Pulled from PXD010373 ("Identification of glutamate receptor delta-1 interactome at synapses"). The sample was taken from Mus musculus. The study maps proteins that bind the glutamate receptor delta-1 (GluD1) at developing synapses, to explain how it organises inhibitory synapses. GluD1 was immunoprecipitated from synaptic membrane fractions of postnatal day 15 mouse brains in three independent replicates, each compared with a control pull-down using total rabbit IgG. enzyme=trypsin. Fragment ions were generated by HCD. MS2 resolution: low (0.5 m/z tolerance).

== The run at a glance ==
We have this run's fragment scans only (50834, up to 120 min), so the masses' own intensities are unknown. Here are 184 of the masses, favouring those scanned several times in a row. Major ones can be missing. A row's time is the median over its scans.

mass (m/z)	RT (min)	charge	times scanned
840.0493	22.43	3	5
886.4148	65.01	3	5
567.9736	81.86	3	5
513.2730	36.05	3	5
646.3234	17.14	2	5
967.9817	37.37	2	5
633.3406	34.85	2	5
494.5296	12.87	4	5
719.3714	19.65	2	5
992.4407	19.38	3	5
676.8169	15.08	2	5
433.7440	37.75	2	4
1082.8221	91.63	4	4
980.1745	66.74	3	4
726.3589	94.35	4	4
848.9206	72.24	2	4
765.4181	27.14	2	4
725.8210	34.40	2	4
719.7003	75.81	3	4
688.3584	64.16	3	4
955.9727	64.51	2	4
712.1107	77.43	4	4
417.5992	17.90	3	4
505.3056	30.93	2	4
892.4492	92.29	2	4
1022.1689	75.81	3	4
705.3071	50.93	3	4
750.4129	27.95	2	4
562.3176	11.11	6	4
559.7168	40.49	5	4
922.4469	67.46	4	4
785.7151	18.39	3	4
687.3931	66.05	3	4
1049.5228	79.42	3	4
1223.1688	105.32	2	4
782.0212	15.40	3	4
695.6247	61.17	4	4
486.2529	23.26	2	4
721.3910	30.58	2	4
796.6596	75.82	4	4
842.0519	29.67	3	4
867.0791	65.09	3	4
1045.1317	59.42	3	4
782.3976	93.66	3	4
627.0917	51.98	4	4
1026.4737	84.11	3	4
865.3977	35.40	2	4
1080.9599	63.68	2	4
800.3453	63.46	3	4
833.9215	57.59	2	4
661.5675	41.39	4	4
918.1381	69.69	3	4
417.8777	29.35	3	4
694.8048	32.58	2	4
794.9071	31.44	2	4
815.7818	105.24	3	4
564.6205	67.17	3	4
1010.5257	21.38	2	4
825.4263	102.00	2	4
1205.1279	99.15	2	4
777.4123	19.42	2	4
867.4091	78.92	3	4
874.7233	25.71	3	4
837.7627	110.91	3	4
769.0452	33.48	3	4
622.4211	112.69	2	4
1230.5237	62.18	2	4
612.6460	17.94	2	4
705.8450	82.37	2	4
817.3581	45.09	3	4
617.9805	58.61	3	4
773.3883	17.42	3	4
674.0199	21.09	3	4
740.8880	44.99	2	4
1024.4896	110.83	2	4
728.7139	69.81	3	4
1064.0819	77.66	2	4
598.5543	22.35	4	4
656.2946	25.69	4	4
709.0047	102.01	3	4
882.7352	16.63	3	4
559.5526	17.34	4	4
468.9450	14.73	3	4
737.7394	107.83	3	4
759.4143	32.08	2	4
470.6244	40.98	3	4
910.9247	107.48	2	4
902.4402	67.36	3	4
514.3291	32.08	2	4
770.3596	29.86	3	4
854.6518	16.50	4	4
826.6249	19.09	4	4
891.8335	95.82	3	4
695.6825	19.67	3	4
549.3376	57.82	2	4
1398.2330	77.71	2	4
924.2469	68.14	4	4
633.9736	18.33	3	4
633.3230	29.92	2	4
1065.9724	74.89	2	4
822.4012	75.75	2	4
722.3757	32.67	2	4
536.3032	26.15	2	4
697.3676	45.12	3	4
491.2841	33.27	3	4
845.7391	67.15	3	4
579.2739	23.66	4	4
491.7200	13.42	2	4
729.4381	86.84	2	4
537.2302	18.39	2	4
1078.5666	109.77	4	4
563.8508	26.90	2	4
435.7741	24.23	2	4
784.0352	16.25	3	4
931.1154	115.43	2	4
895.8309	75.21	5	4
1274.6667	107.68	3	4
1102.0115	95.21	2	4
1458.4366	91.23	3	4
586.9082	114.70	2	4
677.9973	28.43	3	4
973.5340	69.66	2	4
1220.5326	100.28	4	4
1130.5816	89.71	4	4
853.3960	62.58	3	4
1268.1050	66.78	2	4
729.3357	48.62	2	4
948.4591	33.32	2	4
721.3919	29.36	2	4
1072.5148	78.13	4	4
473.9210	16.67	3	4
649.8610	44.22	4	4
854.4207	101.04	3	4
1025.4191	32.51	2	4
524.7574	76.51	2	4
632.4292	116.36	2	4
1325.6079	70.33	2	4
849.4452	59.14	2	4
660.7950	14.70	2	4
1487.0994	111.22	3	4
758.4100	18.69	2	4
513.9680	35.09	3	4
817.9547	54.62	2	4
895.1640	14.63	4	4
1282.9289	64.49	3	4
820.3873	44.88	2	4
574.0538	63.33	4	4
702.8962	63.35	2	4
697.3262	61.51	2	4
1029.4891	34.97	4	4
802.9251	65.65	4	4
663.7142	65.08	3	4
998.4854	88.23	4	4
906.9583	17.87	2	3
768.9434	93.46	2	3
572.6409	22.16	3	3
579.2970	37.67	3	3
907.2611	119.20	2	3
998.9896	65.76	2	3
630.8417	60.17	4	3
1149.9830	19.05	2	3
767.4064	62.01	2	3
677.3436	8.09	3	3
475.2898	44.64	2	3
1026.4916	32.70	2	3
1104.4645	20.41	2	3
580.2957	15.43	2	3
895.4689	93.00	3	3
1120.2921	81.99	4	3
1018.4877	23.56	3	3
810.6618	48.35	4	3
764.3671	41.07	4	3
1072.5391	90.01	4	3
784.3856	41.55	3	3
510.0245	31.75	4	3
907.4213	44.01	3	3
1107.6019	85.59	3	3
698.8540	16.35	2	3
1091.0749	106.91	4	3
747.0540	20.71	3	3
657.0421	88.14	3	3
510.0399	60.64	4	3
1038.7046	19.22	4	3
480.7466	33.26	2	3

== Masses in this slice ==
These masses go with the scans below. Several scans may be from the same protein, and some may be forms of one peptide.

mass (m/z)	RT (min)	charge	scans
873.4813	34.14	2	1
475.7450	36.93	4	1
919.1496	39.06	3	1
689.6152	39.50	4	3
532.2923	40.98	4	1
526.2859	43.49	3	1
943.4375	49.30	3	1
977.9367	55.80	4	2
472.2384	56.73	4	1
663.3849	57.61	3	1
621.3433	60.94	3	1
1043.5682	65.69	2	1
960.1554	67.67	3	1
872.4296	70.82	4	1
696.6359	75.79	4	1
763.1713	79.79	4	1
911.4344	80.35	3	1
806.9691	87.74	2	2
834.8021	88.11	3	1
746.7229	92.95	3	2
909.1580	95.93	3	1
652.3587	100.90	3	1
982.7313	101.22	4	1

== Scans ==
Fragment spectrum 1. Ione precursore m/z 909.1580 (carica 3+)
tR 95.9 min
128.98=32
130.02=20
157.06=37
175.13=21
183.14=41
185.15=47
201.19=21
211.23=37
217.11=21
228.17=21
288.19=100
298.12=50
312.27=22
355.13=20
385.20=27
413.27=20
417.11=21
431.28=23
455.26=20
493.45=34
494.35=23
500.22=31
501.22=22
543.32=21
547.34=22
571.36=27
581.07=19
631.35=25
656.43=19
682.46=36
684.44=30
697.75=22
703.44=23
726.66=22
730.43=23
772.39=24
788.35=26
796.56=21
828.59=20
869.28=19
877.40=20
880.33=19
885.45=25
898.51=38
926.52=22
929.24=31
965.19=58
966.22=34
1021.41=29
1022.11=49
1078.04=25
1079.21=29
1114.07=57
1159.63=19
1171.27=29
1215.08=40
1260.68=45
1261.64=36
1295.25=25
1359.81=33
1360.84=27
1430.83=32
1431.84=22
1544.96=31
Putative peptide: SPLSDAILGEQALAVTDDKVSVLDLR - 99%
Protein: Transmembrane protein 132A (Tmem132a, Q922P8)
Interpreted peaks:
128.98=32 ?
130.02=20 ?
157.06=37 a2 or y1-H2O
175.13=21 y1
183.14=41 ?
185.15=47 b2
201.19=21 ?
211.23=37 ?
217.11=21 ?
228.17=21 ?
288.19=100 y2
298.12=50 b3
312.27=22 ?
355.13=20 ?
385.20=27 b4
413.27=20 ?
417.11=21 ?
431.28=23 ?
455.26=20 ?
493.45=34 ?
494.35=23 ?
500.22=31 b5
501.22=22 ?
543.32=21 a6
547.34=22 ?
571.36=27 b6
581.07=19 ?
631.35=25 ?
656.43=19 a7
682.46=36 ?
684.44=30 ?
697.75=22 ?
703.44=23 ?
726.66=22 ?
730.43=23 ?
772.39=24 y14++
788.35=26 ?
796.56=21 ?
828.59=20 ?
869.28=19 ?
877.40=20 ?
880.33=19 y25+++
885.45=25 ?
898.51=38 ?
926.52=22 ?
929.24=31 ?
965.19=58 y18++
966.22=34 ?
1021.41=29 y19++
1022.11=49 ?
1078.04=25 y20++
1079.21=29 ?
1114.07=57 y21++
1159.63=19 y10
1171.27=29 y22++
1215.08=40 y23++
1260.68=45 y11
1261.64=36 y11 iso1
1295.25=25 ?
1359.81=33 y12
1360.84=27 y12 iso1
1430.83=32 y13
1431.84=22 y13 iso1
1544.96=31 ?

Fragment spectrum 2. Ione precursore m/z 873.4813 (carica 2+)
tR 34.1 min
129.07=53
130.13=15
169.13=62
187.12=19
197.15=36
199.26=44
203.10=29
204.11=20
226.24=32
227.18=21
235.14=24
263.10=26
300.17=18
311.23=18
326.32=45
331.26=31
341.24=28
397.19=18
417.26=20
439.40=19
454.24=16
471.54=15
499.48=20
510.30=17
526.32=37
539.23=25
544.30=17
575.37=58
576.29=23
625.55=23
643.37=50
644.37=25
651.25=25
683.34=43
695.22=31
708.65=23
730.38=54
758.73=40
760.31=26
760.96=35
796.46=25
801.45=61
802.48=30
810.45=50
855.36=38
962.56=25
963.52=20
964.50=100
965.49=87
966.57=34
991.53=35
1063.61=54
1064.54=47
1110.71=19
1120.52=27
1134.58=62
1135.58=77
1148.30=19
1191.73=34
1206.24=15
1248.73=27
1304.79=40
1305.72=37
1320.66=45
Putative peptide: LLSQGLAVYASPENRK - 99%
Protein: Large ribosomal subunit protein bL9m (Mrpl9, Q99N94)
Interpreted peaks:
129.07=53 y1-H2O
130.13=15 ?
169.13=62 ?
187.12=19 ?
197.15=36 ?
199.26=44 a2
203.10=29 ?
204.11=20 ?
226.24=32 ?
227.18=21 b2
235.14=24 ?
263.10=26 ?
300.17=18 ?
311.23=18 ?
326.32=45 ?
331.26=31 ?
341.24=28 ?
397.19=18 ?
417.26=20 y3
439.40=19 ?
454.24=16 ?
471.54=15 ?
499.48=20 b5
510.30=17 ?
526.32=37 ?
539.23=25 ?
544.30=17 ?
575.37=58 ?
576.29=23 ?
625.55=23 ?
643.37=50 y5
644.37=25 y5 iso1
651.25=25 ?
683.34=43 b7
695.22=31 ?
708.65=23 ?
730.38=54 y6
758.73=40 ?
760.31=26 ?
760.96=35 ?
796.46=25 ?
801.45=61 y7
802.48=30 y7 iso1
810.45=50 ?
855.36=38 ?
962.56=25 ?
963.52=20 ?
964.50=100 y8
965.49=87 ?
966.57=34 ?
991.53=35 ?
1063.61=54 y9
1064.54=47 ?
1110.71=19 ?
1120.52=27 ?
1134.58=62 y10
1135.58=77 ?
1148.30=19 ?
1191.73=34 ?
1206.24=15 ?
1248.73=27 ?
1304.79=40 y12
1305.72=37 y12 iso1
1320.66=45 ?

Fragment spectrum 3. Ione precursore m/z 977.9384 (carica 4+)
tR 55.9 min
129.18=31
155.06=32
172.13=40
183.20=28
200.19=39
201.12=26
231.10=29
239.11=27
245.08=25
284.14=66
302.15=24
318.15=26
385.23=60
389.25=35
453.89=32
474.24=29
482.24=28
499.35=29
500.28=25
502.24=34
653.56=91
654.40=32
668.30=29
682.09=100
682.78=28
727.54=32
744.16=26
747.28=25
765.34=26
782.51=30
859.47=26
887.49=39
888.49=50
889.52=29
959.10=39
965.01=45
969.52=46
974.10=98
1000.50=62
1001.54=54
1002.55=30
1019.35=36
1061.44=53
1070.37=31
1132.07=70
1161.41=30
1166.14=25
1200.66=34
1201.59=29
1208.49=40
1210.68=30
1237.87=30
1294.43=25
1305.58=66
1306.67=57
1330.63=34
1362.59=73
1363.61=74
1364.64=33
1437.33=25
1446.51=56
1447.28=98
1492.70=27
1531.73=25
Putative peptide: QATESPAYGIPLKDGSEQTDEEAEGPFSDDEMVTHK - 90%
Protein: Receptor expression-enhancing protein 3 (Reep3, Q99KK1)
Interpreted peaks:
129.18=31 y1-H2O
155.06=32 ?
172.13=40 a2
183.20=28 ?
200.19=39 b2
201.12=26 ?
231.10=29 ?
239.11=27 ?
245.08=25 ?
284.14=66 y2
302.15=24 ?
318.15=26 ?
385.23=60 y3
389.25=35 ?
453.89=32 ?
474.24=29 ?
482.24=28 ?
499.35=29 ?
500.28=25 ?
502.24=34 ?
653.56=91 ?
654.40=32 ?
668.30=29 b7-NH3
682.09=100 ?
682.78=28 ?
727.54=32 ?
744.16=26 ?
747.28=25 ?
765.34=26 y20+++ or b15++
782.51=30 ?
859.47=26 y7
887.49=39 ?
888.49=50 ?
889.52=29 ?
959.10=39 ?
965.01=45 ?
969.52=46 ?
974.10=98 ?
1000.50=62 b10-H2O
1001.54=54 ?
1002.55=30 ?
1019.35=36 y18++
1061.44=53 y9
1070.37=31 ?
1132.07=70 ?
1161.41=30 ?
1166.14=25 ?
1200.66=34 b23-H2O++ or a12
1201.59=29 ?
1208.49=40 y10
1210.68=30 y22-H2O++ or b12-H2O
1237.87=30 ?
1294.43=25 ?
1305.58=66 y11
1306.67=57 y11 iso1
1330.63=34 ?
1362.59=73 y12
1363.61=74 y12 iso1
1364.64=33 ?
1437.33=25 y26-H2O++
1446.51=56 y26++
1447.28=98 ?
1492.70=27 ?
1531.73=25 ?

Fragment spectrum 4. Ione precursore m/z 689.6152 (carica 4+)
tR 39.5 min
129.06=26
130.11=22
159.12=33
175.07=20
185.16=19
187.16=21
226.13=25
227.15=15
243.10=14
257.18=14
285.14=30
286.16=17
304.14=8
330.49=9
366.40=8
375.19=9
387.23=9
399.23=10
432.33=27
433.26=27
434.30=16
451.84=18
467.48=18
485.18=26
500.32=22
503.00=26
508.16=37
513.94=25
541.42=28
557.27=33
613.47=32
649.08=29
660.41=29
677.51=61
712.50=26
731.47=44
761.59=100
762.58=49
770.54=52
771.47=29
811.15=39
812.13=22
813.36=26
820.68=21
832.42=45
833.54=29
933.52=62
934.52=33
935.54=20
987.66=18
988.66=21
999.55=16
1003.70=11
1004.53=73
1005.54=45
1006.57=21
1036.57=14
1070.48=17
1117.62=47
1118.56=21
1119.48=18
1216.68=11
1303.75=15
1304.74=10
Putative peptide: HFNTGPKPSSTAAGVSVIATTALDKER - 99%
Protein: Serine/threonine-protein kinase DCLK1 (Dclk1, Q9JLM8)
Interpreted peaks:
129.06=26 ?
130.11=22 ?
159.12=33 ?
175.07=20 y1
185.16=19 ?
187.16=21 ?
226.13=25 ?
227.15=15 ?
243.10=14 ?
257.18=14 a2
285.14=30 b2
286.16=17 ?
304.14=8 y2
330.49=9 ?
366.40=8 y6++
375.19=9 ?
387.23=9 ?
399.23=10 b3
432.33=27 y3
433.26=27 ?
434.30=16 ?
451.84=18 ?
467.48=18 y8++
485.18=26 b15+++
500.32=22 b4
503.00=26 y9++
508.16=37 ?
513.94=25 ?
541.42=28 ?
557.27=33 b5
613.47=32 b12++
649.08=29 b13++
660.41=29 y5
677.51=61 b14++
712.50=26 ?
731.47=44 y6
761.59=100 b16-H2O++
762.58=49 ?
770.54=52 b16++
771.47=29 ?
811.15=39 b17-H2O++
812.13=22 ?
813.36=26 ?
820.68=21 ?
832.42=45 y7
833.54=29 y7 iso1
933.52=62 y8
934.52=33 y8 iso1
935.54=20 ?
987.66=18 y20++
988.66=21 ?
999.55=16 ?
1003.70=11 ?
1004.53=73 y9
1005.54=45 y9 iso1
1006.57=21 ?
1036.57=14 b10-NH3
1070.48=17 ?
1117.62=47 y10
1118.56=21 y10 iso1
1119.48=18 ?
1216.68=11 y11
1303.75=15 y12
1304.74=10 y12 iso1

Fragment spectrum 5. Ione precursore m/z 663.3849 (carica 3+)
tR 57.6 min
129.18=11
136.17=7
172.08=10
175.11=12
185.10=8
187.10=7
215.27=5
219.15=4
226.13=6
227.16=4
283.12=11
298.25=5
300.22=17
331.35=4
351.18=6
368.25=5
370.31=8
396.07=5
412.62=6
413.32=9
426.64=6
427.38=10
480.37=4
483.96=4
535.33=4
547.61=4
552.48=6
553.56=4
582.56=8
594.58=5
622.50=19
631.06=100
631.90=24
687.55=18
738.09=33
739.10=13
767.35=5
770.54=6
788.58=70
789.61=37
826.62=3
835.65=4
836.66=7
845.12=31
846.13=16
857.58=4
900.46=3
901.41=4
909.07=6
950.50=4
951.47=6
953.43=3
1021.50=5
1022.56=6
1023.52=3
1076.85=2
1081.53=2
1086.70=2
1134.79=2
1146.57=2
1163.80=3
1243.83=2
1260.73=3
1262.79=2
Putative peptide: GNQLTTLPPLQVPGQLRR - 99%
Protein: Chondroadherin-like protein (Chadl, E9Q7T7)
Interpreted peaks:
129.18=11 ?
136.17=7 ?
172.08=10 b2
175.11=12 y1
185.10=8 ?
187.10=7 ?
215.27=5 ?
219.15=4 ?
226.13=6 ?
227.16=4 ?
283.12=11 b3-NH3
298.25=5 ?
300.22=17 b3
331.35=4 y2
351.18=6 ?
368.25=5 ?
370.31=8 ?
396.07=5 ?
412.62=6 ?
413.32=9 ?
426.64=6 ?
427.38=10 y3-NH3
480.37=4 ?
483.96=4 ?
535.33=4 ?
547.61=4 ?
552.48=6 ?
553.56=4 ?
582.56=8 ?
594.58=5 ?
622.50=19 ?
631.06=100 y11++
631.90=24 ?
687.55=18 y12++
738.09=33 y13++
739.10=13 ?
767.35=5 ?
770.54=6 ?
788.58=70 y14++
789.61=37 ?
826.62=3 ?
835.65=4 ?
836.66=7 ?
845.12=31 y15++
846.13=16 ?
857.58=4 ?
900.46=3 ?
901.41=4 ?
909.07=6 y16++
950.50=4 ?
951.47=6 ?
953.43=3 ?
1021.50=5 ?
1022.56=6 ?
1023.52=3 ?
1076.85=2 ?
1081.53=2 ?
1086.70=2 ?
1134.79=2 ?
1146.57=2 ?
1163.80=3 ?
1243.83=2 ?
1260.73=3 y11
1262.79=2 b12

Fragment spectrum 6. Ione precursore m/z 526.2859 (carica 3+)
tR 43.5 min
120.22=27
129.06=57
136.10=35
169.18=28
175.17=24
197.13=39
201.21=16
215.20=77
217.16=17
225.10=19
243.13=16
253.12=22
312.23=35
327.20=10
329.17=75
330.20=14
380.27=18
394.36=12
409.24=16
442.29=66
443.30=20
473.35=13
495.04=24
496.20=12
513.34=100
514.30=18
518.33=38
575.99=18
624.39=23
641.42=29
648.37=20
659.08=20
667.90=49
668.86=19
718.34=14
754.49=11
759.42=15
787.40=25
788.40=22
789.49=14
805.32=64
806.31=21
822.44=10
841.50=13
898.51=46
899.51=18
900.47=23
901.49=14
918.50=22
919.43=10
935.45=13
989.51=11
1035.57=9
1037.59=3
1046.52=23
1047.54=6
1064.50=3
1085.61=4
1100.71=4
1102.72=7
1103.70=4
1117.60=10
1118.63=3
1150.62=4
Putative peptide: ELALDHGSLQALGPR - 99%
Protein: Chondroadherin-like protein (Chadl, E9Q7T7)
Interpreted peaks:
120.22=27 ?
129.06=57 ?
136.10=35 ?
169.18=28 ?
175.17=24 y1
197.13=39 ?
201.21=16 ?
215.20=77 a2
217.16=17 ?
225.10=19 b2-H2O
243.13=16 b2
253.12=22 ?
312.23=35 y3-NH3
327.20=10 ?
329.17=75 y3
330.20=14 ?
380.27=18 ?
394.36=12 ?
409.24=16 b4-H2O
442.29=66 y4
443.30=20 y4 iso1
473.35=13 ?
495.04=24 ?
496.20=12 ?
513.34=100 y5
514.30=18 y5 iso1
518.33=38 y10++
575.99=18 y11++
624.39=23 y6-NH3
641.42=29 y6
648.37=20 ?
659.08=20 ?
667.90=49 y13++
668.86=19 ?
718.34=14 b7-H2O
754.49=11 y7
759.42=15 ?
787.40=25 ?
788.40=22 ?
789.49=14 ?
805.32=64 ?
806.31=21 ?
822.44=10 ?
841.50=13 y8
898.51=46 y9
899.51=18 y9 iso1
900.47=23 ?
901.49=14 ?
918.50=22 b9-H2O
919.43=10 b9-H2O iso1
935.45=13 ?
989.51=11 ?
1035.57=9 y10
1037.59=3 ?
1046.52=23 b10-H2O
1047.54=6 ?
1064.50=3 b10
1085.61=4 ?
1100.71=4 ?
1102.72=7 ?
1103.70=4 ?
1117.60=10 b11-H2O
1118.63=3 b11-H2O iso1
1150.62=4 y11

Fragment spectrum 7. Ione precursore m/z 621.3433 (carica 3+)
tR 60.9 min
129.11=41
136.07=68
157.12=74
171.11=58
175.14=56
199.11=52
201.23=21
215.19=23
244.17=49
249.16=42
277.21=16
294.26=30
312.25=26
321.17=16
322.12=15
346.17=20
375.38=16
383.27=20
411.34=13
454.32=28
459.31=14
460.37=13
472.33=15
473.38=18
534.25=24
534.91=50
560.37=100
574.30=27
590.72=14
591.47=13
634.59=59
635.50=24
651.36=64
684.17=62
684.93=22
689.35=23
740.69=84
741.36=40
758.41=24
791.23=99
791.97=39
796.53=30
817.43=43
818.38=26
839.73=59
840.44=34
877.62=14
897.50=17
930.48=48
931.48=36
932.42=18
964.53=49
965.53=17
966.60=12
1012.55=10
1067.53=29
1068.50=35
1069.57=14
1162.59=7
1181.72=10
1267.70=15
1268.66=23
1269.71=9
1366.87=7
Putative peptide: ALPTLVSLHLQDNAVDR - 99%
Protein: Chondroadherin-like protein (Chadl, E9Q7T7)
Interpreted peaks:
129.11=41 ?
136.07=68 ?
157.12=74 a2 or y1-H2O
171.11=58 ?
175.14=56 y1
199.11=52 ?
201.23=21 ?
215.19=23 ?
244.17=49 ?
249.16=42 ?
277.21=16 ?
294.26=30 ?
312.25=26 ?
321.17=16 ?
322.12=15 ?
346.17=20 ?
375.38=16 ?
383.27=20 b4
411.34=13 ?
454.32=28 ?
459.31=14 ?
460.37=13 ?
472.33=15 ?
473.38=18 ?
534.25=24 y9++
534.91=50 ?
560.37=100 y15+++
574.30=27 y5
590.72=14 y10++
591.47=13 ?
634.59=59 y11++
635.50=24 ?
651.36=64 ?
684.17=62 y12++
684.93=22 ?
689.35=23 y6
740.69=84 y13++
741.36=40 ?
758.41=24 ?
791.23=99 y14++
791.97=39 ?
796.53=30 ?
817.43=43 y7
818.38=26 y7 iso1
839.73=59 y15++
840.44=34 ?
877.62=14 ?
897.50=17 ?
930.48=48 y8
931.48=36 y8 iso1
932.42=18 ?
964.53=49 ?
965.53=17 ?
966.60=12 ?
1012.55=10 ?
1067.53=29 y9
1068.50=35 ?
1069.57=14 ?
1162.59=7 y10-H2O
1181.72=10 ?
1267.70=15 y11
1268.66=23 ?
1269.71=9 ?
1366.87=7 y12

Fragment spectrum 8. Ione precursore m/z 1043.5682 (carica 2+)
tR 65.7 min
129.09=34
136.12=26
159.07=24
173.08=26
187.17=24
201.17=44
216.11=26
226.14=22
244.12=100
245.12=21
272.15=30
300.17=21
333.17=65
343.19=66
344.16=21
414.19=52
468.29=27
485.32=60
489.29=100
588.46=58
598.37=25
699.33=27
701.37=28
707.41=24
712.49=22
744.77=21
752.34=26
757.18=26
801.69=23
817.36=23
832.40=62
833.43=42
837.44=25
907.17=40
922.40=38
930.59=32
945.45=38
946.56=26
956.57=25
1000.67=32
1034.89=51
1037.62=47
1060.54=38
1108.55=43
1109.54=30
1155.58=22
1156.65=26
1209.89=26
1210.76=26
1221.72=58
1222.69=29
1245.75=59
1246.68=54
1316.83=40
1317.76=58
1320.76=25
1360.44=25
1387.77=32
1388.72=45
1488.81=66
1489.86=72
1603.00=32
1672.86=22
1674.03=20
Putative peptide: NEVAALTAAGKEVMIVGVGEK - 99%
Protein: ATP synthase F(1) complex subunit gamma, mitochondrial (Atp5f1c, Q91VR2)
Interpreted peaks:
129.09=34 y1-H2O
136.12=26 ?
159.07=24 ?
173.08=26 ?
187.17=24 ?
201.17=44 ?
216.11=26 a2
226.14=22 b2-H2O
244.12=100 b2
245.12=21 ?
272.15=30 ?
300.17=21 ?
333.17=65 y3
343.19=66 b3
344.16=21 ?
414.19=52 b4
468.29=27 b5-NH3
485.32=60 b5
489.29=100 y5
588.46=58 y6
598.37=25 b6
699.33=27 b7
701.37=28 y7
707.41=24 ?
712.49=22 ?
744.77=21 ?
752.34=26 b8-H2O
757.18=26 ?
801.69=23 y16++
817.36=23 ?
832.40=62 y8
833.43=42 y8 iso1
837.44=25 y17++
907.17=40 ?
922.40=38 ?
930.59=32 ?
945.45=38 ?
946.56=26 ?
956.57=25 ?
1000.67=32 ?
1034.89=51 parent-H2O++
1037.62=47 ?
1060.54=38 y10
1108.55=43 ?
1109.54=30 ?
1155.58=22 b12
1156.65=26 ?
1209.89=26 ?
1210.76=26 ?
1221.72=58 ?
1222.69=29 ?
1245.75=59 y12
1246.68=54 y12 iso1
1316.83=40 y13
1317.76=58 ?
1320.76=25 ?
1360.44=25 ?
1387.77=32 y14
1388.72=45 ?
1488.81=66 y15
1489.86=72 y15 iso1
1603.00=32 ?
1672.86=22 y17
1674.03=20 y17 iso1

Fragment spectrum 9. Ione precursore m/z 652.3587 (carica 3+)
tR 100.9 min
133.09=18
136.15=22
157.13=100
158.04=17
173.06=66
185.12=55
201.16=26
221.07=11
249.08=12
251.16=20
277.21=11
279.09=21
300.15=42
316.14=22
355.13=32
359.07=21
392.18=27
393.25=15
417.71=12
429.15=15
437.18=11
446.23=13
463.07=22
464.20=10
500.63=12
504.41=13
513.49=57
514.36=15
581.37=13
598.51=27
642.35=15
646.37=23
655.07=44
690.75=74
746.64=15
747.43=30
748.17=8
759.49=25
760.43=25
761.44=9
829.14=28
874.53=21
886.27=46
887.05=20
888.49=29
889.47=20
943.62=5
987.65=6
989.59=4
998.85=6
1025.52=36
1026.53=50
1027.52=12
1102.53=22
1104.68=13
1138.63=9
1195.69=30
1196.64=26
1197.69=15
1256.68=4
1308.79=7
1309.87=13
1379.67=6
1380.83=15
Putative peptide: no peptide assigned

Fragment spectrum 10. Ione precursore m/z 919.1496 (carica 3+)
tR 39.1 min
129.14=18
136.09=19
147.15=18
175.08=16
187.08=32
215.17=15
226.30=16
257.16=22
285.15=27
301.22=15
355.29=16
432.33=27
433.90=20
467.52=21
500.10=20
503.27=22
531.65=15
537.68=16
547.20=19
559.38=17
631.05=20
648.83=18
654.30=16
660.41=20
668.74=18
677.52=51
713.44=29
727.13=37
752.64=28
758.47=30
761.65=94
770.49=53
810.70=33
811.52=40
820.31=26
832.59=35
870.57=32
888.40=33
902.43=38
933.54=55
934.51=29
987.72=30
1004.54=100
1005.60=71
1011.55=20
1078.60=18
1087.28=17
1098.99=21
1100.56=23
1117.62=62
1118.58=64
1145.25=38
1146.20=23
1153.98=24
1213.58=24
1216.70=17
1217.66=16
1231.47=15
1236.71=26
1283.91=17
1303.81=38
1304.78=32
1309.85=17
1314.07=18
Same neutral mass as scan 4, at another charge and at about the same time. The peaks in common include scan 4's y7, y8, y8++, y9, y10, y11, y12 and y20++.
Putative peptide: HFNTGPKPSSTAAGVSVIATTALDKER - 99%
Protein: Serine/threonine-protein kinase DCLK1 (Dclk1, Q9JLM8)
Interpreted peaks:
129.14=18 ?
136.09=19 ?
147.15=18 ?
175.08=16 y1
187.08=32 ?
215.17=15 ?
226.30=16 ?
257.16=22 a2
285.15=27 b2
301.22=15 ?
355.29=16 ?
432.33=27 y3
433.90=20 ?
467.52=21 y8++
500.10=20 ?
503.27=22 ?
531.65=15 ?
537.68=16 ?
547.20=19 y4 or b17+++
559.38=17 y10++
631.05=20 ?
648.83=18 b13++
654.30=16 b6
660.41=20 y5
668.74=18 ?
677.52=51 b14++
713.44=29 y6-H2O
727.13=37 b15++
752.64=28 ?
758.47=30 ?
761.65=94 b16-H2O++
770.49=53 b16++
810.70=33 ?
811.52=40 ?
820.31=26 b17++
832.59=35 y7
870.57=32 ?
888.40=33 ?
902.43=38 ?
933.54=55 y8
934.51=29 y8 iso1
987.72=30 y20++
1004.54=100 y9
1005.60=71 y9 iso1
1011.55=20 ?
1078.60=18 ?
1087.28=17 ?
1098.99=21 ?
1100.56=23 y22++ or y10-NH3
1117.62=62 y10
1118.58=64 ?
1145.25=38 ?
1146.20=23 ?
1153.98=24 ?
1213.58=24 ?
1216.70=17 y11
1217.66=16 ?
1231.47=15 ?
1236.71=26 ?
1283.91=17 ?
1303.81=38 y12
1304.78=32 y12 iso1
1309.85=17 y26++
1314.07=18 ?

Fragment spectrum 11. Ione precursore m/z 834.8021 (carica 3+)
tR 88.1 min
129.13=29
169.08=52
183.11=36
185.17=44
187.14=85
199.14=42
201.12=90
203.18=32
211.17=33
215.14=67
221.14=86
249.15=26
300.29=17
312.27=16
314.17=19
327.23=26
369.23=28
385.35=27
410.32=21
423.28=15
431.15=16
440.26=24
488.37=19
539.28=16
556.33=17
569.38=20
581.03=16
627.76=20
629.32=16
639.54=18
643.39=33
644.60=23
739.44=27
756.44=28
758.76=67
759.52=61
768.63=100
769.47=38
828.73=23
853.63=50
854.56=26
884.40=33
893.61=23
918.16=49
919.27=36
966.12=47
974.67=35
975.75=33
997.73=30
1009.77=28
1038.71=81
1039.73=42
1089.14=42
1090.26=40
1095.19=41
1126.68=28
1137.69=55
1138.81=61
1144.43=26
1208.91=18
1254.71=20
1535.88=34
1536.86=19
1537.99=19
Putative peptide: EVPTGALEGLPALKELQLSGNPLR - 99%
Protein: Chondroadherin-like protein (Chadl, E9Q7T7)
Interpreted peaks:
129.13=29 ?
169.08=52 ?
183.11=36 ?
185.17=44 ?
187.14=85 ?
199.14=42 ?
201.12=90 a2
203.18=32 ?
211.17=33 b2-H2O
215.14=67 ?
221.14=86 ?
249.15=26 ?
300.29=17 ?
312.27=16 ?
314.17=19 ?
327.23=26 ?
369.23=28 ?
385.35=27 y3
410.32=21 ?
423.28=15 ?
431.15=16 ?
440.26=24 ?
488.37=19 ?
539.28=16 y5-NH3
556.33=17 y5
569.38=20 y16+++
581.03=16 ?
627.76=20 y11++
629.32=16 ?
639.54=18 ?
643.39=33 y6
644.60=23 ?
739.44=27 y7-NH3
756.44=28 y7
758.76=67 ?
759.52=61 ?
768.63=100 y14++
769.47=38 ?
828.73=23 ?
853.63=50 y16++
854.56=26 ?
884.40=33 y8
893.61=23 ?
918.16=49 y17++
919.27=36 ?
966.12=47 ?
974.67=35 y18++
975.75=33 ?
997.73=30 y9
1009.77=28 ?
1038.71=81 y20++
1039.73=42 ?
1089.14=42 y21++
1090.26=40 ?
1095.19=41 ?
1126.68=28 y10
1137.69=55 y22++
1138.81=61 ?
1144.43=26 ?
1208.91=18 ?
1254.71=20 y11
1535.88=34 y14
1536.86=19 y14 iso1
1537.99=19 ?

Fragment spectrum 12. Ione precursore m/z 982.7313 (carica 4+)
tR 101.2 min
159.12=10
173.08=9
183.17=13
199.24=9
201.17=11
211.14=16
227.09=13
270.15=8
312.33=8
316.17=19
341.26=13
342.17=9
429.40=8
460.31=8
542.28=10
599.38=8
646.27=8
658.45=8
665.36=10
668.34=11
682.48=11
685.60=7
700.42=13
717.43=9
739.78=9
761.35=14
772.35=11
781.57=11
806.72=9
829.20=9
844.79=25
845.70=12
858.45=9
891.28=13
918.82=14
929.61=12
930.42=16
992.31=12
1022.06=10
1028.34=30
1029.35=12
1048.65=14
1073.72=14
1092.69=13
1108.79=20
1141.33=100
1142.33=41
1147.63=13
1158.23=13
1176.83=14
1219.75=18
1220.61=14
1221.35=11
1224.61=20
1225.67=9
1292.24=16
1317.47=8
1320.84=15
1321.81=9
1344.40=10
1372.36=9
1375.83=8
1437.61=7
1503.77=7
Putative peptide: AEDPEGTTEQETGGSSAPEPLEVIKEVVSEDGTVVTIK - 99%
Protein: Kelch domain-containing protein 4 (Klhdc4, Q921I2)
Interpreted peaks:
159.12=10 ?
173.08=9 a2
183.17=13 b2-H2O
199.24=9 ?
201.17=11 b2
211.14=16 ?
227.09=13 ?
270.15=8 ?
312.33=8 ?
316.17=19 b3
341.26=13 ?
342.17=9 ?
429.40=8 ?
460.31=8 y4
542.28=10 b5
599.38=8 b6
646.27=8 ?
658.45=8 ?
665.36=10 ?
668.34=11 ?
682.48=11 ?
685.60=7 ?
700.42=13 b7
717.43=9 y7
739.78=9 ?
761.35=14 y21+++
772.35=11 ?
781.57=11 ?
806.72=9 ?
829.20=9 ?
844.79=25 ?
845.70=12 ?
858.45=9 ?
891.28=13 ?
918.82=14 ?
929.61=12 ?
930.42=16 b9
992.31=12 ?
1022.06=10 ?
1028.34=30 y19++
1029.35=12 ?
1048.65=14 y10
1073.72=14 ?
1092.69=13 y20++
1108.79=20 ?
1141.33=100 y21++
1142.33=41 ?
1147.63=13 y11
1158.23=13 ?
1176.83=14 y22++
1219.75=18 ?
1220.61=14 ?
1221.35=11 ?
1224.61=20 ?
1225.67=9 ?
1292.24=16 y25++
1317.47=8 ?
1320.84=15 y26++
1321.81=9 ?
1344.40=10 ?
1372.36=9 ?
1375.83=8 y13
1437.61=7 ?
1503.77=7 y14

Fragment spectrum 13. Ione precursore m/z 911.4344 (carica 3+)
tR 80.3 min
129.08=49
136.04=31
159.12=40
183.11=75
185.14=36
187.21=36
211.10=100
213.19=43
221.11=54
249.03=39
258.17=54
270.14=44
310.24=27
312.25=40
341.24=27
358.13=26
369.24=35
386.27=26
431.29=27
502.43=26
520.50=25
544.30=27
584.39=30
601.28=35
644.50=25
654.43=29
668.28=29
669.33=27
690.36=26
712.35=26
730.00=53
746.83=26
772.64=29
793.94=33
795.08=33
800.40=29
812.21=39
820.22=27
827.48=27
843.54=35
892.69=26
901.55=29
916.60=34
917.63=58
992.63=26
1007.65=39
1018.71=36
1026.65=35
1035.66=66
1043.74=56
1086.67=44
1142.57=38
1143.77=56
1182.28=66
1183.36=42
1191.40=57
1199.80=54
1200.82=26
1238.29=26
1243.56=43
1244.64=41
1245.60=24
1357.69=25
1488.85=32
Putative peptide: EGAFDGAAGVQELMLTGNQLETMHGR - 90%
Protein: Slit homolog 3 protein (Slit3, Q9WVB4)
Interpreted peaks:
129.08=49 ?
136.04=31 ?
159.12=40 a2
183.11=75 ?
185.14=36 y3++
187.21=36 b2
211.10=100 ?
213.19=43 ?
221.11=54 ?
249.03=39 ?
258.17=54 b3
270.14=44 ?
310.24=27 ?
312.25=40 ?
341.24=27 ?
358.13=26 ?
369.24=35 y3
386.27=26 ?
431.29=27 ?
502.43=26 b11++ or b5-H2O
520.50=25 ?
544.30=27 ?
584.39=30 y5-NH3
601.28=35 y5
644.50=25 ?
654.43=29 ?
668.28=29 ?
669.33=27 ?
690.36=26 ?
712.35=26 y6-H2O
730.00=53 ?
746.83=26 ?
772.64=29 ?
793.94=33 ?
795.08=33 ?
800.40=29 ?
812.21=39 ?
820.22=27 ?
827.48=27 ?
843.54=35 y7
892.69=26 ?
901.55=29 ?
916.60=34 ?
917.63=58 ?
992.63=26 ?
1007.65=39 y18++
1018.71=36 ?
1026.65=35 ?
1035.66=66 ?
1043.74=56 ?
1086.67=44 ?
1142.57=38 y10
1143.77=56 ?
1182.28=66 ?
1183.36=42 ?
1191.40=57 ?
1199.80=54 ?
1200.82=26 ?
1238.29=26 y23++
1243.56=43 y11
1244.64=41 y11 iso1
1245.60=24 ?
1357.69=25 ?
1488.85=32 ?

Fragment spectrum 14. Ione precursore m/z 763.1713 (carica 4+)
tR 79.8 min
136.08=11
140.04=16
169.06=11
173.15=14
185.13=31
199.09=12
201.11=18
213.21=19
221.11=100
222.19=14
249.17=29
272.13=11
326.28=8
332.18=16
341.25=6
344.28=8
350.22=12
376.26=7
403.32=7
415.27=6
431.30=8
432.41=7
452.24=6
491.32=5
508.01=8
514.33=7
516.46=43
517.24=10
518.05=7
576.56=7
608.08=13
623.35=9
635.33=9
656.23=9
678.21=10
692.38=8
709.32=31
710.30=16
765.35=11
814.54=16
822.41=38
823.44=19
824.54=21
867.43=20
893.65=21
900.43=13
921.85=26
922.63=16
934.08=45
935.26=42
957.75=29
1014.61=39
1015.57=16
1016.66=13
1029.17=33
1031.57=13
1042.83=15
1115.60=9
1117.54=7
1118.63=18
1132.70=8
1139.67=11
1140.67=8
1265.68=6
Putative peptide: unidentified

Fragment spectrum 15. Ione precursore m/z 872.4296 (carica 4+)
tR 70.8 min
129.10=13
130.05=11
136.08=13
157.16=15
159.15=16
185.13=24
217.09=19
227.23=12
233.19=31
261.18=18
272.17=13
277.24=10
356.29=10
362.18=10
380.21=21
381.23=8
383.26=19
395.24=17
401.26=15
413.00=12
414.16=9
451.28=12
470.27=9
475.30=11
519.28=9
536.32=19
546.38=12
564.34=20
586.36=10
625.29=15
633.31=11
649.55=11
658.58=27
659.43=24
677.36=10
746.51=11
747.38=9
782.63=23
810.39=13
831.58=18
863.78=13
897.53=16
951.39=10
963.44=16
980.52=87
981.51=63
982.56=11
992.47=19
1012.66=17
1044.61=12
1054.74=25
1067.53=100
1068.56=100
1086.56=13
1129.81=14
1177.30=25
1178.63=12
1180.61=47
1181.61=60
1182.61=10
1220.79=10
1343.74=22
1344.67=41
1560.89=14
Putative peptide: no reliable match

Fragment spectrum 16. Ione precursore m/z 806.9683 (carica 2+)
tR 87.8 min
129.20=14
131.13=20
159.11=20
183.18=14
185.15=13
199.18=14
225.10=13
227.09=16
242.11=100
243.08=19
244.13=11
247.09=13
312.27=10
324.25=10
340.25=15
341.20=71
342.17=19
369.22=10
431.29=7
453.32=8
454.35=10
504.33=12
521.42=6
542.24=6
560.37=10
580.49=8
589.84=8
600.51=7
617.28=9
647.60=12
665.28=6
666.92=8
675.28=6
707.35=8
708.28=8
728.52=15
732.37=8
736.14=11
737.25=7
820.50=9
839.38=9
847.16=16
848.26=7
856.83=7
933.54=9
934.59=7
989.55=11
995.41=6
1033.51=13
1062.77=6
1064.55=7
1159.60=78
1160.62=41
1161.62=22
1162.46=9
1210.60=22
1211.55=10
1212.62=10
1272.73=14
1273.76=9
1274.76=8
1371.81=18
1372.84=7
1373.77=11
Putative peptide: LQVLPELLFQSTPK - 99%
Protein: Slit homolog 3 protein (Slit3, Q9WVB4)
Interpreted peaks:
129.20=14 ?
131.13=20 ?
159.11=20 ?
183.18=14 ?
185.15=13 ?
199.18=14 ?
225.10=13 b2-NH3
227.09=16 y2-NH3
242.11=100 b2
243.08=19 ?
244.13=11 y2
247.09=13 ?
312.27=10 ?
324.25=10 b3-NH3
340.25=15 ?
341.20=71 b3
342.17=19 ?
369.22=10 ?
431.29=7 ?
453.32=8 ?
454.35=10 b4
504.33=12 ?
521.42=6 ?
542.24=6 y5-H2O
560.37=10 y5
580.49=8 y10++
589.84=8 ?
600.51=7 ?
617.28=9 ?
647.60=12 ?
665.28=6 ?
666.92=8 ?
675.28=6 ?
707.35=8 y6
708.28=8 ?
728.52=15 ?
732.37=8 ?
736.14=11 ?
737.25=7 ?
820.50=9 y7
839.38=9 ?
847.16=16 ?
848.26=7 ?
856.83=7 ?
933.54=9 y8
934.59=7 y8 iso1
989.55=11 ?
995.41=6 ?
1033.51=13 ?
1062.77=6 ?
1064.55=7 ?
1159.60=78 y10
1160.62=41 y10 iso1
1161.62=22 ?
1162.46=9 ?
1210.60=22 ?
1211.55=10 ?
1212.62=10 ?
1272.73=14 y11
1273.76=9 y11 iso1
1274.76=8 ?
1371.81=18 y12
1372.84=7 y12 iso1
1373.77=11 ?

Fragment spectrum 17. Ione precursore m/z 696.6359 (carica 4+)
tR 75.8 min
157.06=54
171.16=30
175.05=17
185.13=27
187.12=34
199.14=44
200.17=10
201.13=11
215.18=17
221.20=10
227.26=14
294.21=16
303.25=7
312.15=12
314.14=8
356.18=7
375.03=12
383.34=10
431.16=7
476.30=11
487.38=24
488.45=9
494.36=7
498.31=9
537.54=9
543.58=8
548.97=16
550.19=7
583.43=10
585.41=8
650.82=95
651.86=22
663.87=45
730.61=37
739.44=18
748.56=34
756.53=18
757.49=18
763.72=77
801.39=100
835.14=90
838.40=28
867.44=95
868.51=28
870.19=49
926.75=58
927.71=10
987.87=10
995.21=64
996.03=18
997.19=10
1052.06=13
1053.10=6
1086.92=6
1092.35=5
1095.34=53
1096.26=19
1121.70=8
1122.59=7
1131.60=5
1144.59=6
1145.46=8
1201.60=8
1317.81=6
Against scan 7, this peptide measures about 921.51 Da heavier. Recurring here: that scan's b4 and y1. Shifted by that mass, divided by the ion's charge: scan 7's y9++ to 995.21 (y19++ here), y11++ to 1095.34 (y21++ here), y12++ to 1144.59 (y22++ here), y13++ to 1201.60 (y23++ here), y15+++ to 867.44 (y25+++ here).
Putative peptide: ALPTLVSLHLQDNAVDRLAPGDLAGAR - 98%
Protein: Chondroadherin-like protein (Chadl, E9Q7T7)
Interpreted peaks:
157.06=54 a2 or y1-H2O
171.16=30 ?
175.05=17 y1
185.13=27 b2
187.12=34 ?
199.14=44 ?
200.17=10 ?
201.13=11 ?
215.18=17 ?
221.20=10 ?
227.26=14 ?
294.21=16 ?
303.25=7 y3
312.15=12 ?
314.14=8 ?
356.18=7 y4-H2O
375.03=12 ?
383.34=10 b4
431.16=7 ?
476.30=11 ?
487.38=24 y5
488.45=9 y5 iso1
494.36=7 ?
498.31=9 ?
537.54=9 ?
543.58=8 ?
548.97=16 y11++
550.19=7 ?
583.43=10 ?
585.41=8 y6-NH3
650.82=95 ?
651.86=22 ?
663.87=45 y19+++
730.61=37 y21+++
739.44=18 y8-NH3 or y15-H2O++
748.56=34 y15++
756.53=18 y8
757.49=18 ?
763.72=77 y22+++
801.39=100 y23+++
835.14=90 y24+++
838.40=28 ?
867.44=95 y25+++
868.51=28 ?
870.19=49 y17++
926.75=58 y18++
927.71=10 ?
987.87=10 ?
995.21=64 y19++
996.03=18 ?
997.19=10 ?
1052.06=13 ?
1053.10=6 ?
1086.92=6 ?
1092.35=5 ?
1095.34=53 y21++
1096.26=19 ?
1121.70=8 ?
1122.59=7 ?
1131.60=5 ?
1144.59=6 y22++
1145.46=8 ?
1201.60=8 y23++
1317.81=6 ?

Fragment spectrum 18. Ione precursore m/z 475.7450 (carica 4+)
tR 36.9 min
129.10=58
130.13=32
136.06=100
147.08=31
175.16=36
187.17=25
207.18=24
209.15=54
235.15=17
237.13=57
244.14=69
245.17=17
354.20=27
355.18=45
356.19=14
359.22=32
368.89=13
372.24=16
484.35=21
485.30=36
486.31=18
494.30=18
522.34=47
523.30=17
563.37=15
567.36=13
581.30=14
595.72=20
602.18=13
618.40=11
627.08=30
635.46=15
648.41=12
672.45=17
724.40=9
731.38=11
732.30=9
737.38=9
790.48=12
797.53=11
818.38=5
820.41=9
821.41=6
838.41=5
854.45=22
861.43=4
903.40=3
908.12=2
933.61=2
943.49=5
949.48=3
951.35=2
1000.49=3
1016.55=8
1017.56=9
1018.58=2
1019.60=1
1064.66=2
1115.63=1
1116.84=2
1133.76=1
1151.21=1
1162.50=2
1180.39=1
Putative peptide: HVWASKEELGDYLQPK - 99%
Protein: Large ribosomal subunit protein mL46 (Mrpl46, Q9EQI8)
Interpreted peaks:
129.10=58 y1-H2O
130.13=32 ?
136.06=100 imm Y
147.08=31 y1
175.16=36 ?
187.17=25 ?
207.18=24 ?
209.15=54 a2
235.15=17 ?
237.13=57 b2
244.14=69 y2
245.17=17 ?
354.20=27 y3-H2O
355.18=45 b6++ or y3-NH3
356.19=14 ?
359.22=32 ?
368.89=13 ?
372.24=16 y3
484.35=21 b8++
485.30=36 y4
486.31=18 ?
494.30=18 b4
522.34=47 ?
523.30=17 ?
563.37=15 ?
567.36=13 ?
581.30=14 b5
595.72=20 ?
602.18=13 ?
618.40=11 ?
627.08=30 b11++
635.46=15 ?
648.41=12 y5
672.45=17 ?
724.40=9 ?
731.38=11 ?
732.30=9 ?
737.38=9 ?
790.48=12 ?
797.53=11 ?
818.38=5 ?
820.41=9 y7
821.41=6 ?
838.41=5 b7
854.45=22 ?
861.43=4 ?
903.40=3 ?
908.12=2 ?
933.61=2 y8
943.49=5 ?
949.48=3 b8-H2O
951.35=2 ?
1000.49=3 ?
1016.55=8 ?
1017.56=9 ?
1018.58=2 ?
1019.60=1 ?
1064.66=2 ?
1115.63=1 ?
1116.84=2 ?
1133.76=1 ?
1151.21=1 ?
1162.50=2 ?
1180.39=1 ?

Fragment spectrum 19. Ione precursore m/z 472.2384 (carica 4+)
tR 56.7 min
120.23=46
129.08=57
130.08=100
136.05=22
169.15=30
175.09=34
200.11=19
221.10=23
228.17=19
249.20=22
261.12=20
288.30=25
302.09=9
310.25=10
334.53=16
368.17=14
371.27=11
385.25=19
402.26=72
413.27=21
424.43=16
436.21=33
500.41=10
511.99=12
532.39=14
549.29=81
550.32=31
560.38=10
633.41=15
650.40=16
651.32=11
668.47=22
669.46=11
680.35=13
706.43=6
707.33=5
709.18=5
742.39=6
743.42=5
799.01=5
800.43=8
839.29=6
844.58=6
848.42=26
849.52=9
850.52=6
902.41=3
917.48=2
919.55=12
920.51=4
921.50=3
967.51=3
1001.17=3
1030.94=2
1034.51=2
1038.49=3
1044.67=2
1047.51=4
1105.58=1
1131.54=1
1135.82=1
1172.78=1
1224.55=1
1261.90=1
Putative peptide: KNAVRVHNQSDSM(ox)DLR - 85%
Protein: G-protein coupled receptors family 1 profile domain-containing protein (Gpr45, Q8CA29)
Interpreted peaks:
120.23=46 ?
129.08=57 ?
130.08=100 ?
136.05=22 ?
169.15=30 ?
175.09=34 y1
200.11=19 ?
221.10=23 ?
228.17=19 ?
249.20=22 ?
261.12=20 ?
288.30=25 y2
302.09=9 ?
310.25=10 ?
334.53=16 ?
368.17=14 ?
371.27=11 ?
385.25=19 y3-H2O
402.26=72 ?
413.27=21 b4
424.43=16 ?
436.21=33 ?
500.41=10 ?
511.99=12 ?
532.39=14 y9-H2O++ or y4-H2O
549.29=81 ?
550.32=31 y4
560.38=10 ?
633.41=15 ?
650.40=16 b6-H2O or y11-H2O++
651.32=11 ?
668.47=22 b6
669.46=11 b6 iso1
680.35=13 ?
706.43=6 ?
707.33=5 ?
709.18=5 ?
742.39=6 b13++
743.42=5 ?
799.01=5 ?
800.43=8 ?
839.29=6 y7
844.58=6 ?
848.42=26 ?
849.52=9 ?
850.52=6 ?
902.41=3 ?
917.48=2 ?
919.55=12 b8
920.51=4 b8 iso1
921.50=3 ?
967.51=3 y8
1001.17=3 ?
1030.94=2 ?
1034.51=2 ?
1038.49=3 ?
1044.67=2 ?
1047.51=4 b9
1105.58=1 ?
1131.54=1 ?
1135.82=1 ?
1172.78=1 ?
1224.55=1 ?
1261.90=1 ?

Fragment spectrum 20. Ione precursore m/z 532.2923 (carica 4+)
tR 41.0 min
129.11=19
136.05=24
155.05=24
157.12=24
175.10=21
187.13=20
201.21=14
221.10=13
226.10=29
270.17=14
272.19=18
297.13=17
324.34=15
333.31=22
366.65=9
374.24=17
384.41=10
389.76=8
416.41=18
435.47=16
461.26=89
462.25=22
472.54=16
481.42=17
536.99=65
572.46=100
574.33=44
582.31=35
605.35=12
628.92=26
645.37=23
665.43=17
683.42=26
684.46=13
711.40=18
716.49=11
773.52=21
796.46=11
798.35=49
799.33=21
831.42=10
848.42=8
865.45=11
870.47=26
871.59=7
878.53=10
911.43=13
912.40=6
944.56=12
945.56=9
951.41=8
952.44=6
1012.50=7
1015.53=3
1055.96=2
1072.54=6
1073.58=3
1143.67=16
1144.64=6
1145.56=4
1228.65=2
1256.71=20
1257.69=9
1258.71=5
Putative peptide: LSLHHNELQALPGAALSQAR - 99%
Protein: Chondroadherin-like protein (Chadl, E9Q7T7)
Interpreted peaks:
129.11=19 ?
136.05=24 ?
155.05=24 ?
157.12=24 y1-H2O
175.10=21 y1
187.13=20 ?
201.21=14 b2
221.10=13 ?
226.10=29 b4++
270.17=14 ?
272.19=18 ?
297.13=17 ?
324.34=15 ?
333.31=22 ?
366.65=9 ?
374.24=17 y3
384.41=10 ?
389.76=8 ?
416.41=18 b7++
435.47=16 ?
461.26=89 y4
462.25=22 y4 iso1
472.54=16 ?
481.42=17 ?
536.99=65 b9++
572.46=100 b10++
574.33=44 y5
582.31=35 ?
605.35=12 ?
628.92=26 b11++
645.37=23 y6
665.43=17 ?
683.42=26 ?
684.46=13 ?
711.40=18 ?
716.49=11 y7
773.52=21 y8
796.46=11 ?
798.35=49 ?
799.33=21 ?
831.42=10 b7
848.42=8 ?
865.45=11 ?
870.47=26 y9
871.59=7 y9 iso1
878.53=10 ?
911.43=13 ?
912.40=6 ?
944.56=12 b8
945.56=9 ?
951.41=8 ?
952.44=6 ?
1012.50=7 ?
1015.53=3 ?
1055.96=2 ?
1072.54=6 b9
1073.58=3 b9 iso1
1143.67=16 b10
1144.64=6 b10 iso1
1145.56=4 ?
1228.65=2 a11
1256.71=20 b11
1257.69=9 b11 iso1
1258.71=5 ?

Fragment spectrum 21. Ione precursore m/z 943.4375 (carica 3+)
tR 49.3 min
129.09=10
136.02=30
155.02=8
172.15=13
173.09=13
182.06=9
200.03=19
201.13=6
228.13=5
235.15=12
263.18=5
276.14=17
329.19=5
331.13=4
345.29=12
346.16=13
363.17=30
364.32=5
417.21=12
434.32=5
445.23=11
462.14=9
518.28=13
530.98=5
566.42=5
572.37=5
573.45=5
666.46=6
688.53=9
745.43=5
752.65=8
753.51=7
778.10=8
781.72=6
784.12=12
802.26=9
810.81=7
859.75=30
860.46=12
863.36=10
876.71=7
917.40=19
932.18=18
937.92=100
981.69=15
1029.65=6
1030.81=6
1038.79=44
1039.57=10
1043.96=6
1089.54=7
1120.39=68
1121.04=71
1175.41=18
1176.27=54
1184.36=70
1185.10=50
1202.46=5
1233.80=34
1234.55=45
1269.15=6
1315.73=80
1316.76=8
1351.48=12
Putative peptide: QAYVQYNEDNVERDIQTEDIETR - 99%
Protein: Cytoplasmic dynein 2 intermediate chain 1 (Dync2i1, Q8C761)
Interpreted peaks:
129.09=10 ?
136.02=30 imm Y
155.02=8 ?
172.15=13 a2
173.09=13 ?
182.06=9 b2-H2O or b3++
200.03=19 b2
201.13=6 ?
228.13=5 ?
235.15=12 ?
263.18=5 ?
276.14=17 y2
329.19=5 ?
331.13=4 ?
345.29=12 b3-H2O
346.16=13 b3-NH3
363.17=30 b3
364.32=5 b3 iso1
417.21=12 ?
434.32=5 ?
445.23=11 b4-NH3
462.14=9 b4
518.28=13 y4
530.98=5 ?
566.42=5 ?
572.37=5 b5-H2O
573.45=5 ?
666.46=6 ?
688.53=9 y11++
745.43=5 y6-NH3
752.65=8 y12++
753.51=7 ?
778.10=8 ?
781.72=6 ?
784.12=12 ?
802.26=9 y13++
810.81=7 ?
859.75=30 y14++
860.46=12 ?
863.36=10 y7
876.71=7 ?
917.40=19 y15++
932.18=18 ?
937.92=100 ?
981.69=15 y16++
1029.65=6 y17-H2O++
1030.81=6 ?
1038.79=44 y17++
1039.57=10 ?
1043.96=6 ?
1089.54=7 b18-H2O++
1120.39=68 y18++
1121.04=71 ?
1175.41=18 ?
1176.27=54 ?
1184.36=70 y19++
1185.10=50 ?
1202.46=5 y10-NH3
1233.80=34 y20++
1234.55=45 ?
1269.15=6 ?
1315.73=80 ?
1316.76=8 ?
1351.48=12 ?

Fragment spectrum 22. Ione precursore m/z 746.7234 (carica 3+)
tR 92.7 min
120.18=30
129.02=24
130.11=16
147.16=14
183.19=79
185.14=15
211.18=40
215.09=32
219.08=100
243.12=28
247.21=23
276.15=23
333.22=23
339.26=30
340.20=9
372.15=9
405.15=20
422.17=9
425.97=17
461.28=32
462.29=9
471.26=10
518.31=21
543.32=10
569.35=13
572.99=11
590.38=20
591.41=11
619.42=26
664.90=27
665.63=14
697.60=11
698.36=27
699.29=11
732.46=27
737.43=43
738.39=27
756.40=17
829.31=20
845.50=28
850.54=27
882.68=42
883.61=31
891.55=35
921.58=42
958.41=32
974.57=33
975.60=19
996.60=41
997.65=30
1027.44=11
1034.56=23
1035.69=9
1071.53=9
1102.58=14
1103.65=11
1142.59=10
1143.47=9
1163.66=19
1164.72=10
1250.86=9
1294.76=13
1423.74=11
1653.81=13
Putative peptide: FVPIQTEEMELAIFEKWK - 99%
Protein: Band 4.1-like protein 5 (Epb41l5, Q8BGS1)
Interpreted peaks:
120.18=30 imm F
129.02=24 ?
130.11=16 ?
147.16=14 y1
183.19=79 ?
185.14=15 ?
211.18=40 ?
215.09=32 ?
219.08=100 a2
243.12=28 ?
247.21=23 b2
276.15=23 ?
333.22=23 y2
339.26=30 ?
340.20=9 ?
372.15=9 ?
405.15=20 ?
422.17=9 ?
425.97=17 y6++
461.28=32 y3
462.29=9 y3 iso1
471.26=10 ?
518.31=21 ?
543.32=10 ?
569.35=13 ?
572.99=11 ?
590.38=20 y4
591.41=11 ?
619.42=26 ?
664.90=27 y16+++
665.63=14 ?
697.60=11 ?
698.36=27 ?
699.29=11 ?
732.46=27 ?
737.43=43 y5
738.39=27 y5 iso1
756.40=17 ?
829.31=20 ?
845.50=28 ?
850.54=27 y6
882.68=42 y14-H2O++
883.61=31 ?
891.55=35 y14++
921.58=42 y7
958.41=32 ?
974.57=33 ?
975.60=19 ?
996.60=41 y16++
997.65=30 ?
1027.44=11 ?
1034.56=23 y8
1035.69=9 y8 iso1
1071.53=9 ?
1102.58=14 ?
1103.65=11 ?
1142.59=10 ?
1143.47=9 ?
1163.66=19 y9
1164.72=10 y9 iso1
1250.86=9 ?
1294.76=13 y10
1423.74=11 y11
1653.81=13 y13

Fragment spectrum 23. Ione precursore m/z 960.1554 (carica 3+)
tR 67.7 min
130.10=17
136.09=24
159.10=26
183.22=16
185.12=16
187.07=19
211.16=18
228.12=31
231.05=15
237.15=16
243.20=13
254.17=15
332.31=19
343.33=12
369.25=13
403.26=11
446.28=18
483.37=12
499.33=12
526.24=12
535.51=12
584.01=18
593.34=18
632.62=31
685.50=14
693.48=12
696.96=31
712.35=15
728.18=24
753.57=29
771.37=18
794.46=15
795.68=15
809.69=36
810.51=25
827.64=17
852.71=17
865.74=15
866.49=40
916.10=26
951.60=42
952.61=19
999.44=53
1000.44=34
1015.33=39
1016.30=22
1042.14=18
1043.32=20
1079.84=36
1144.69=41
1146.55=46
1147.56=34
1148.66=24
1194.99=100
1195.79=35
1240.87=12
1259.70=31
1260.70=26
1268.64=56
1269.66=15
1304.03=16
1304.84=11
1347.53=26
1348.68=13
Putative peptide: LNASLSAHPEKDELILFGGEYFNGQK isolated at M+1 - 99%
Protein: Kelch domain-containing protein 4 (Klhdc4, Q921I2)
Interpreted peaks:
130.10=17 y1-NH3
136.09=24 imm Y
159.10=26 ?
183.22=16 ?
185.12=16 ?
187.07=19 ?
211.16=18 b2-NH3
228.12=31 b2
231.05=15 ?
237.15=16 ?
243.20=13 ?
254.17=15 ?
332.31=19 y3
343.33=12 ?
369.25=13 b4-NH3
403.26=11 ?
446.28=18 y4
483.37=12 ?
499.33=12 b5
526.24=12 ?
535.51=12 ?
584.01=18 ?
593.34=18 y5
632.62=31 b12++
685.50=14 ?
693.48=12 ?
696.96=31 b13++
712.35=15 ?
728.18=24 ?
753.57=29 b14++
771.37=18 ?
794.46=15 b8
795.68=15 ?
809.69=36 b15++
810.51=25 ?
827.64=17 ?
852.71=17 ?
865.74=15 y15++
866.49=40 b16++
916.10=26 ?
951.60=42 ?
952.61=19 ?
999.44=53 y9
1000.44=34 y9 iso1
1015.33=39 ?
1016.30=22 ?
1042.14=18 ?
1043.32=20 ?
1079.84=36 ?
1144.69=41 ?
1146.55=46 y10
1147.56=34 y10 iso1
1148.66=24 ?
1194.99=100 ?
1195.79=35 ?
1240.87=12 ?
1259.70=31 y11
1260.70=26 y11 iso1
1268.64=56 ?
1269.66=15 ?
1304.03=16 ?
1304.84=11 ?
1347.53=26 ?
1348.68=13 ?

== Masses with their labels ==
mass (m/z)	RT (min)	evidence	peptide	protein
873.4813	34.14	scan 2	LLSQGLAVYASPENRK	Mrpl9
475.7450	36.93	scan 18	HVWASKEELGDYLQPK	Mrpl46
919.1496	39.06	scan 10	HFNTGPKPSSTAAGVSVIATTALDKER	Dclk1
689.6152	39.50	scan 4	HFNTGPKPSSTAAGVSVIATTALDKER	Dclk1
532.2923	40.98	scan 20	LSLHHNELQALPGAALSQAR	Chadl
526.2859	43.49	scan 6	ELALDHGSLQALGPR	Chadl
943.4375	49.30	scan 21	QAYVQYNEDNVERDIQTEDIETR	Dync2i1
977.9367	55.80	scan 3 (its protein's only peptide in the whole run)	QATESPAYGIPLKDGSEQTDEEAEGPFSDDEMVTHK	Reep3 (rests on one peptide)
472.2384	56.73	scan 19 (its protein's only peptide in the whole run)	KNAVRVHNQSDSM(ox)DLR	Gpr45 (rests on one peptide)
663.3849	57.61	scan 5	GNQLTTLPPLQVPGQLRR	Chadl
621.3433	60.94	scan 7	ALPTLVSLHLQDNAVDR	Chadl
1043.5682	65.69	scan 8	NEVAALTAAGKEVMIVGVGEK	Atp5f1c
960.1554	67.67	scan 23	LNASLSAHPEKDELILFGGEYFNGQK isolated at M+1	Klhdc4
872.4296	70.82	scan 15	unknown	-
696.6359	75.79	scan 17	ALPTLVSLHLQDNAVDRLAPGDLAGAR	Chadl
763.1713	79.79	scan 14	unknown	-
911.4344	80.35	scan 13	EGAFDGAAGVQELMLTGNQLETMHGR	Slit3
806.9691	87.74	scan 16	LQVLPELLFQSTPK	Slit3
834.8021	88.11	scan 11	EVPTGALEGLPALKELQLSGNPLR	Chadl
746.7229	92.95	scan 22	FVPIQTEEMELAIFEKWK	Epb41l5
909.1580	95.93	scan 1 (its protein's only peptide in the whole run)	SPLSDAILGEQALAVTDDKVSVLDLR	Tmem132a (rests on one peptide)
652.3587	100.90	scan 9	unknown	-
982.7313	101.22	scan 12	AEDPEGTTEQETGGSSAPEPLEVIKEVVSEDGTVVTIK	Klhdc4

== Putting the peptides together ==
- Scans 5, 6, 7, 11, 17 and 20: 6 peptides of Chondroadherin-like protein (Chadl, E9Q7T7). These scans cover residues 210-229, 257-271, 286-303, 518-544 and 582-605 of its 748 residues.
- Scans 12 and 23: 2 peptides of Kelch domain-containing protein 4 (Klhdc4, Q921I2). These scans cover residues 65-90 and 362-399 of its 584 residues.
- Scans 13 and 16: 2 peptides of Slit homolog 3 protein (Slit3, Q9WVB4). These scans cover residues 121-134 and 574-599 of its 1523 residues.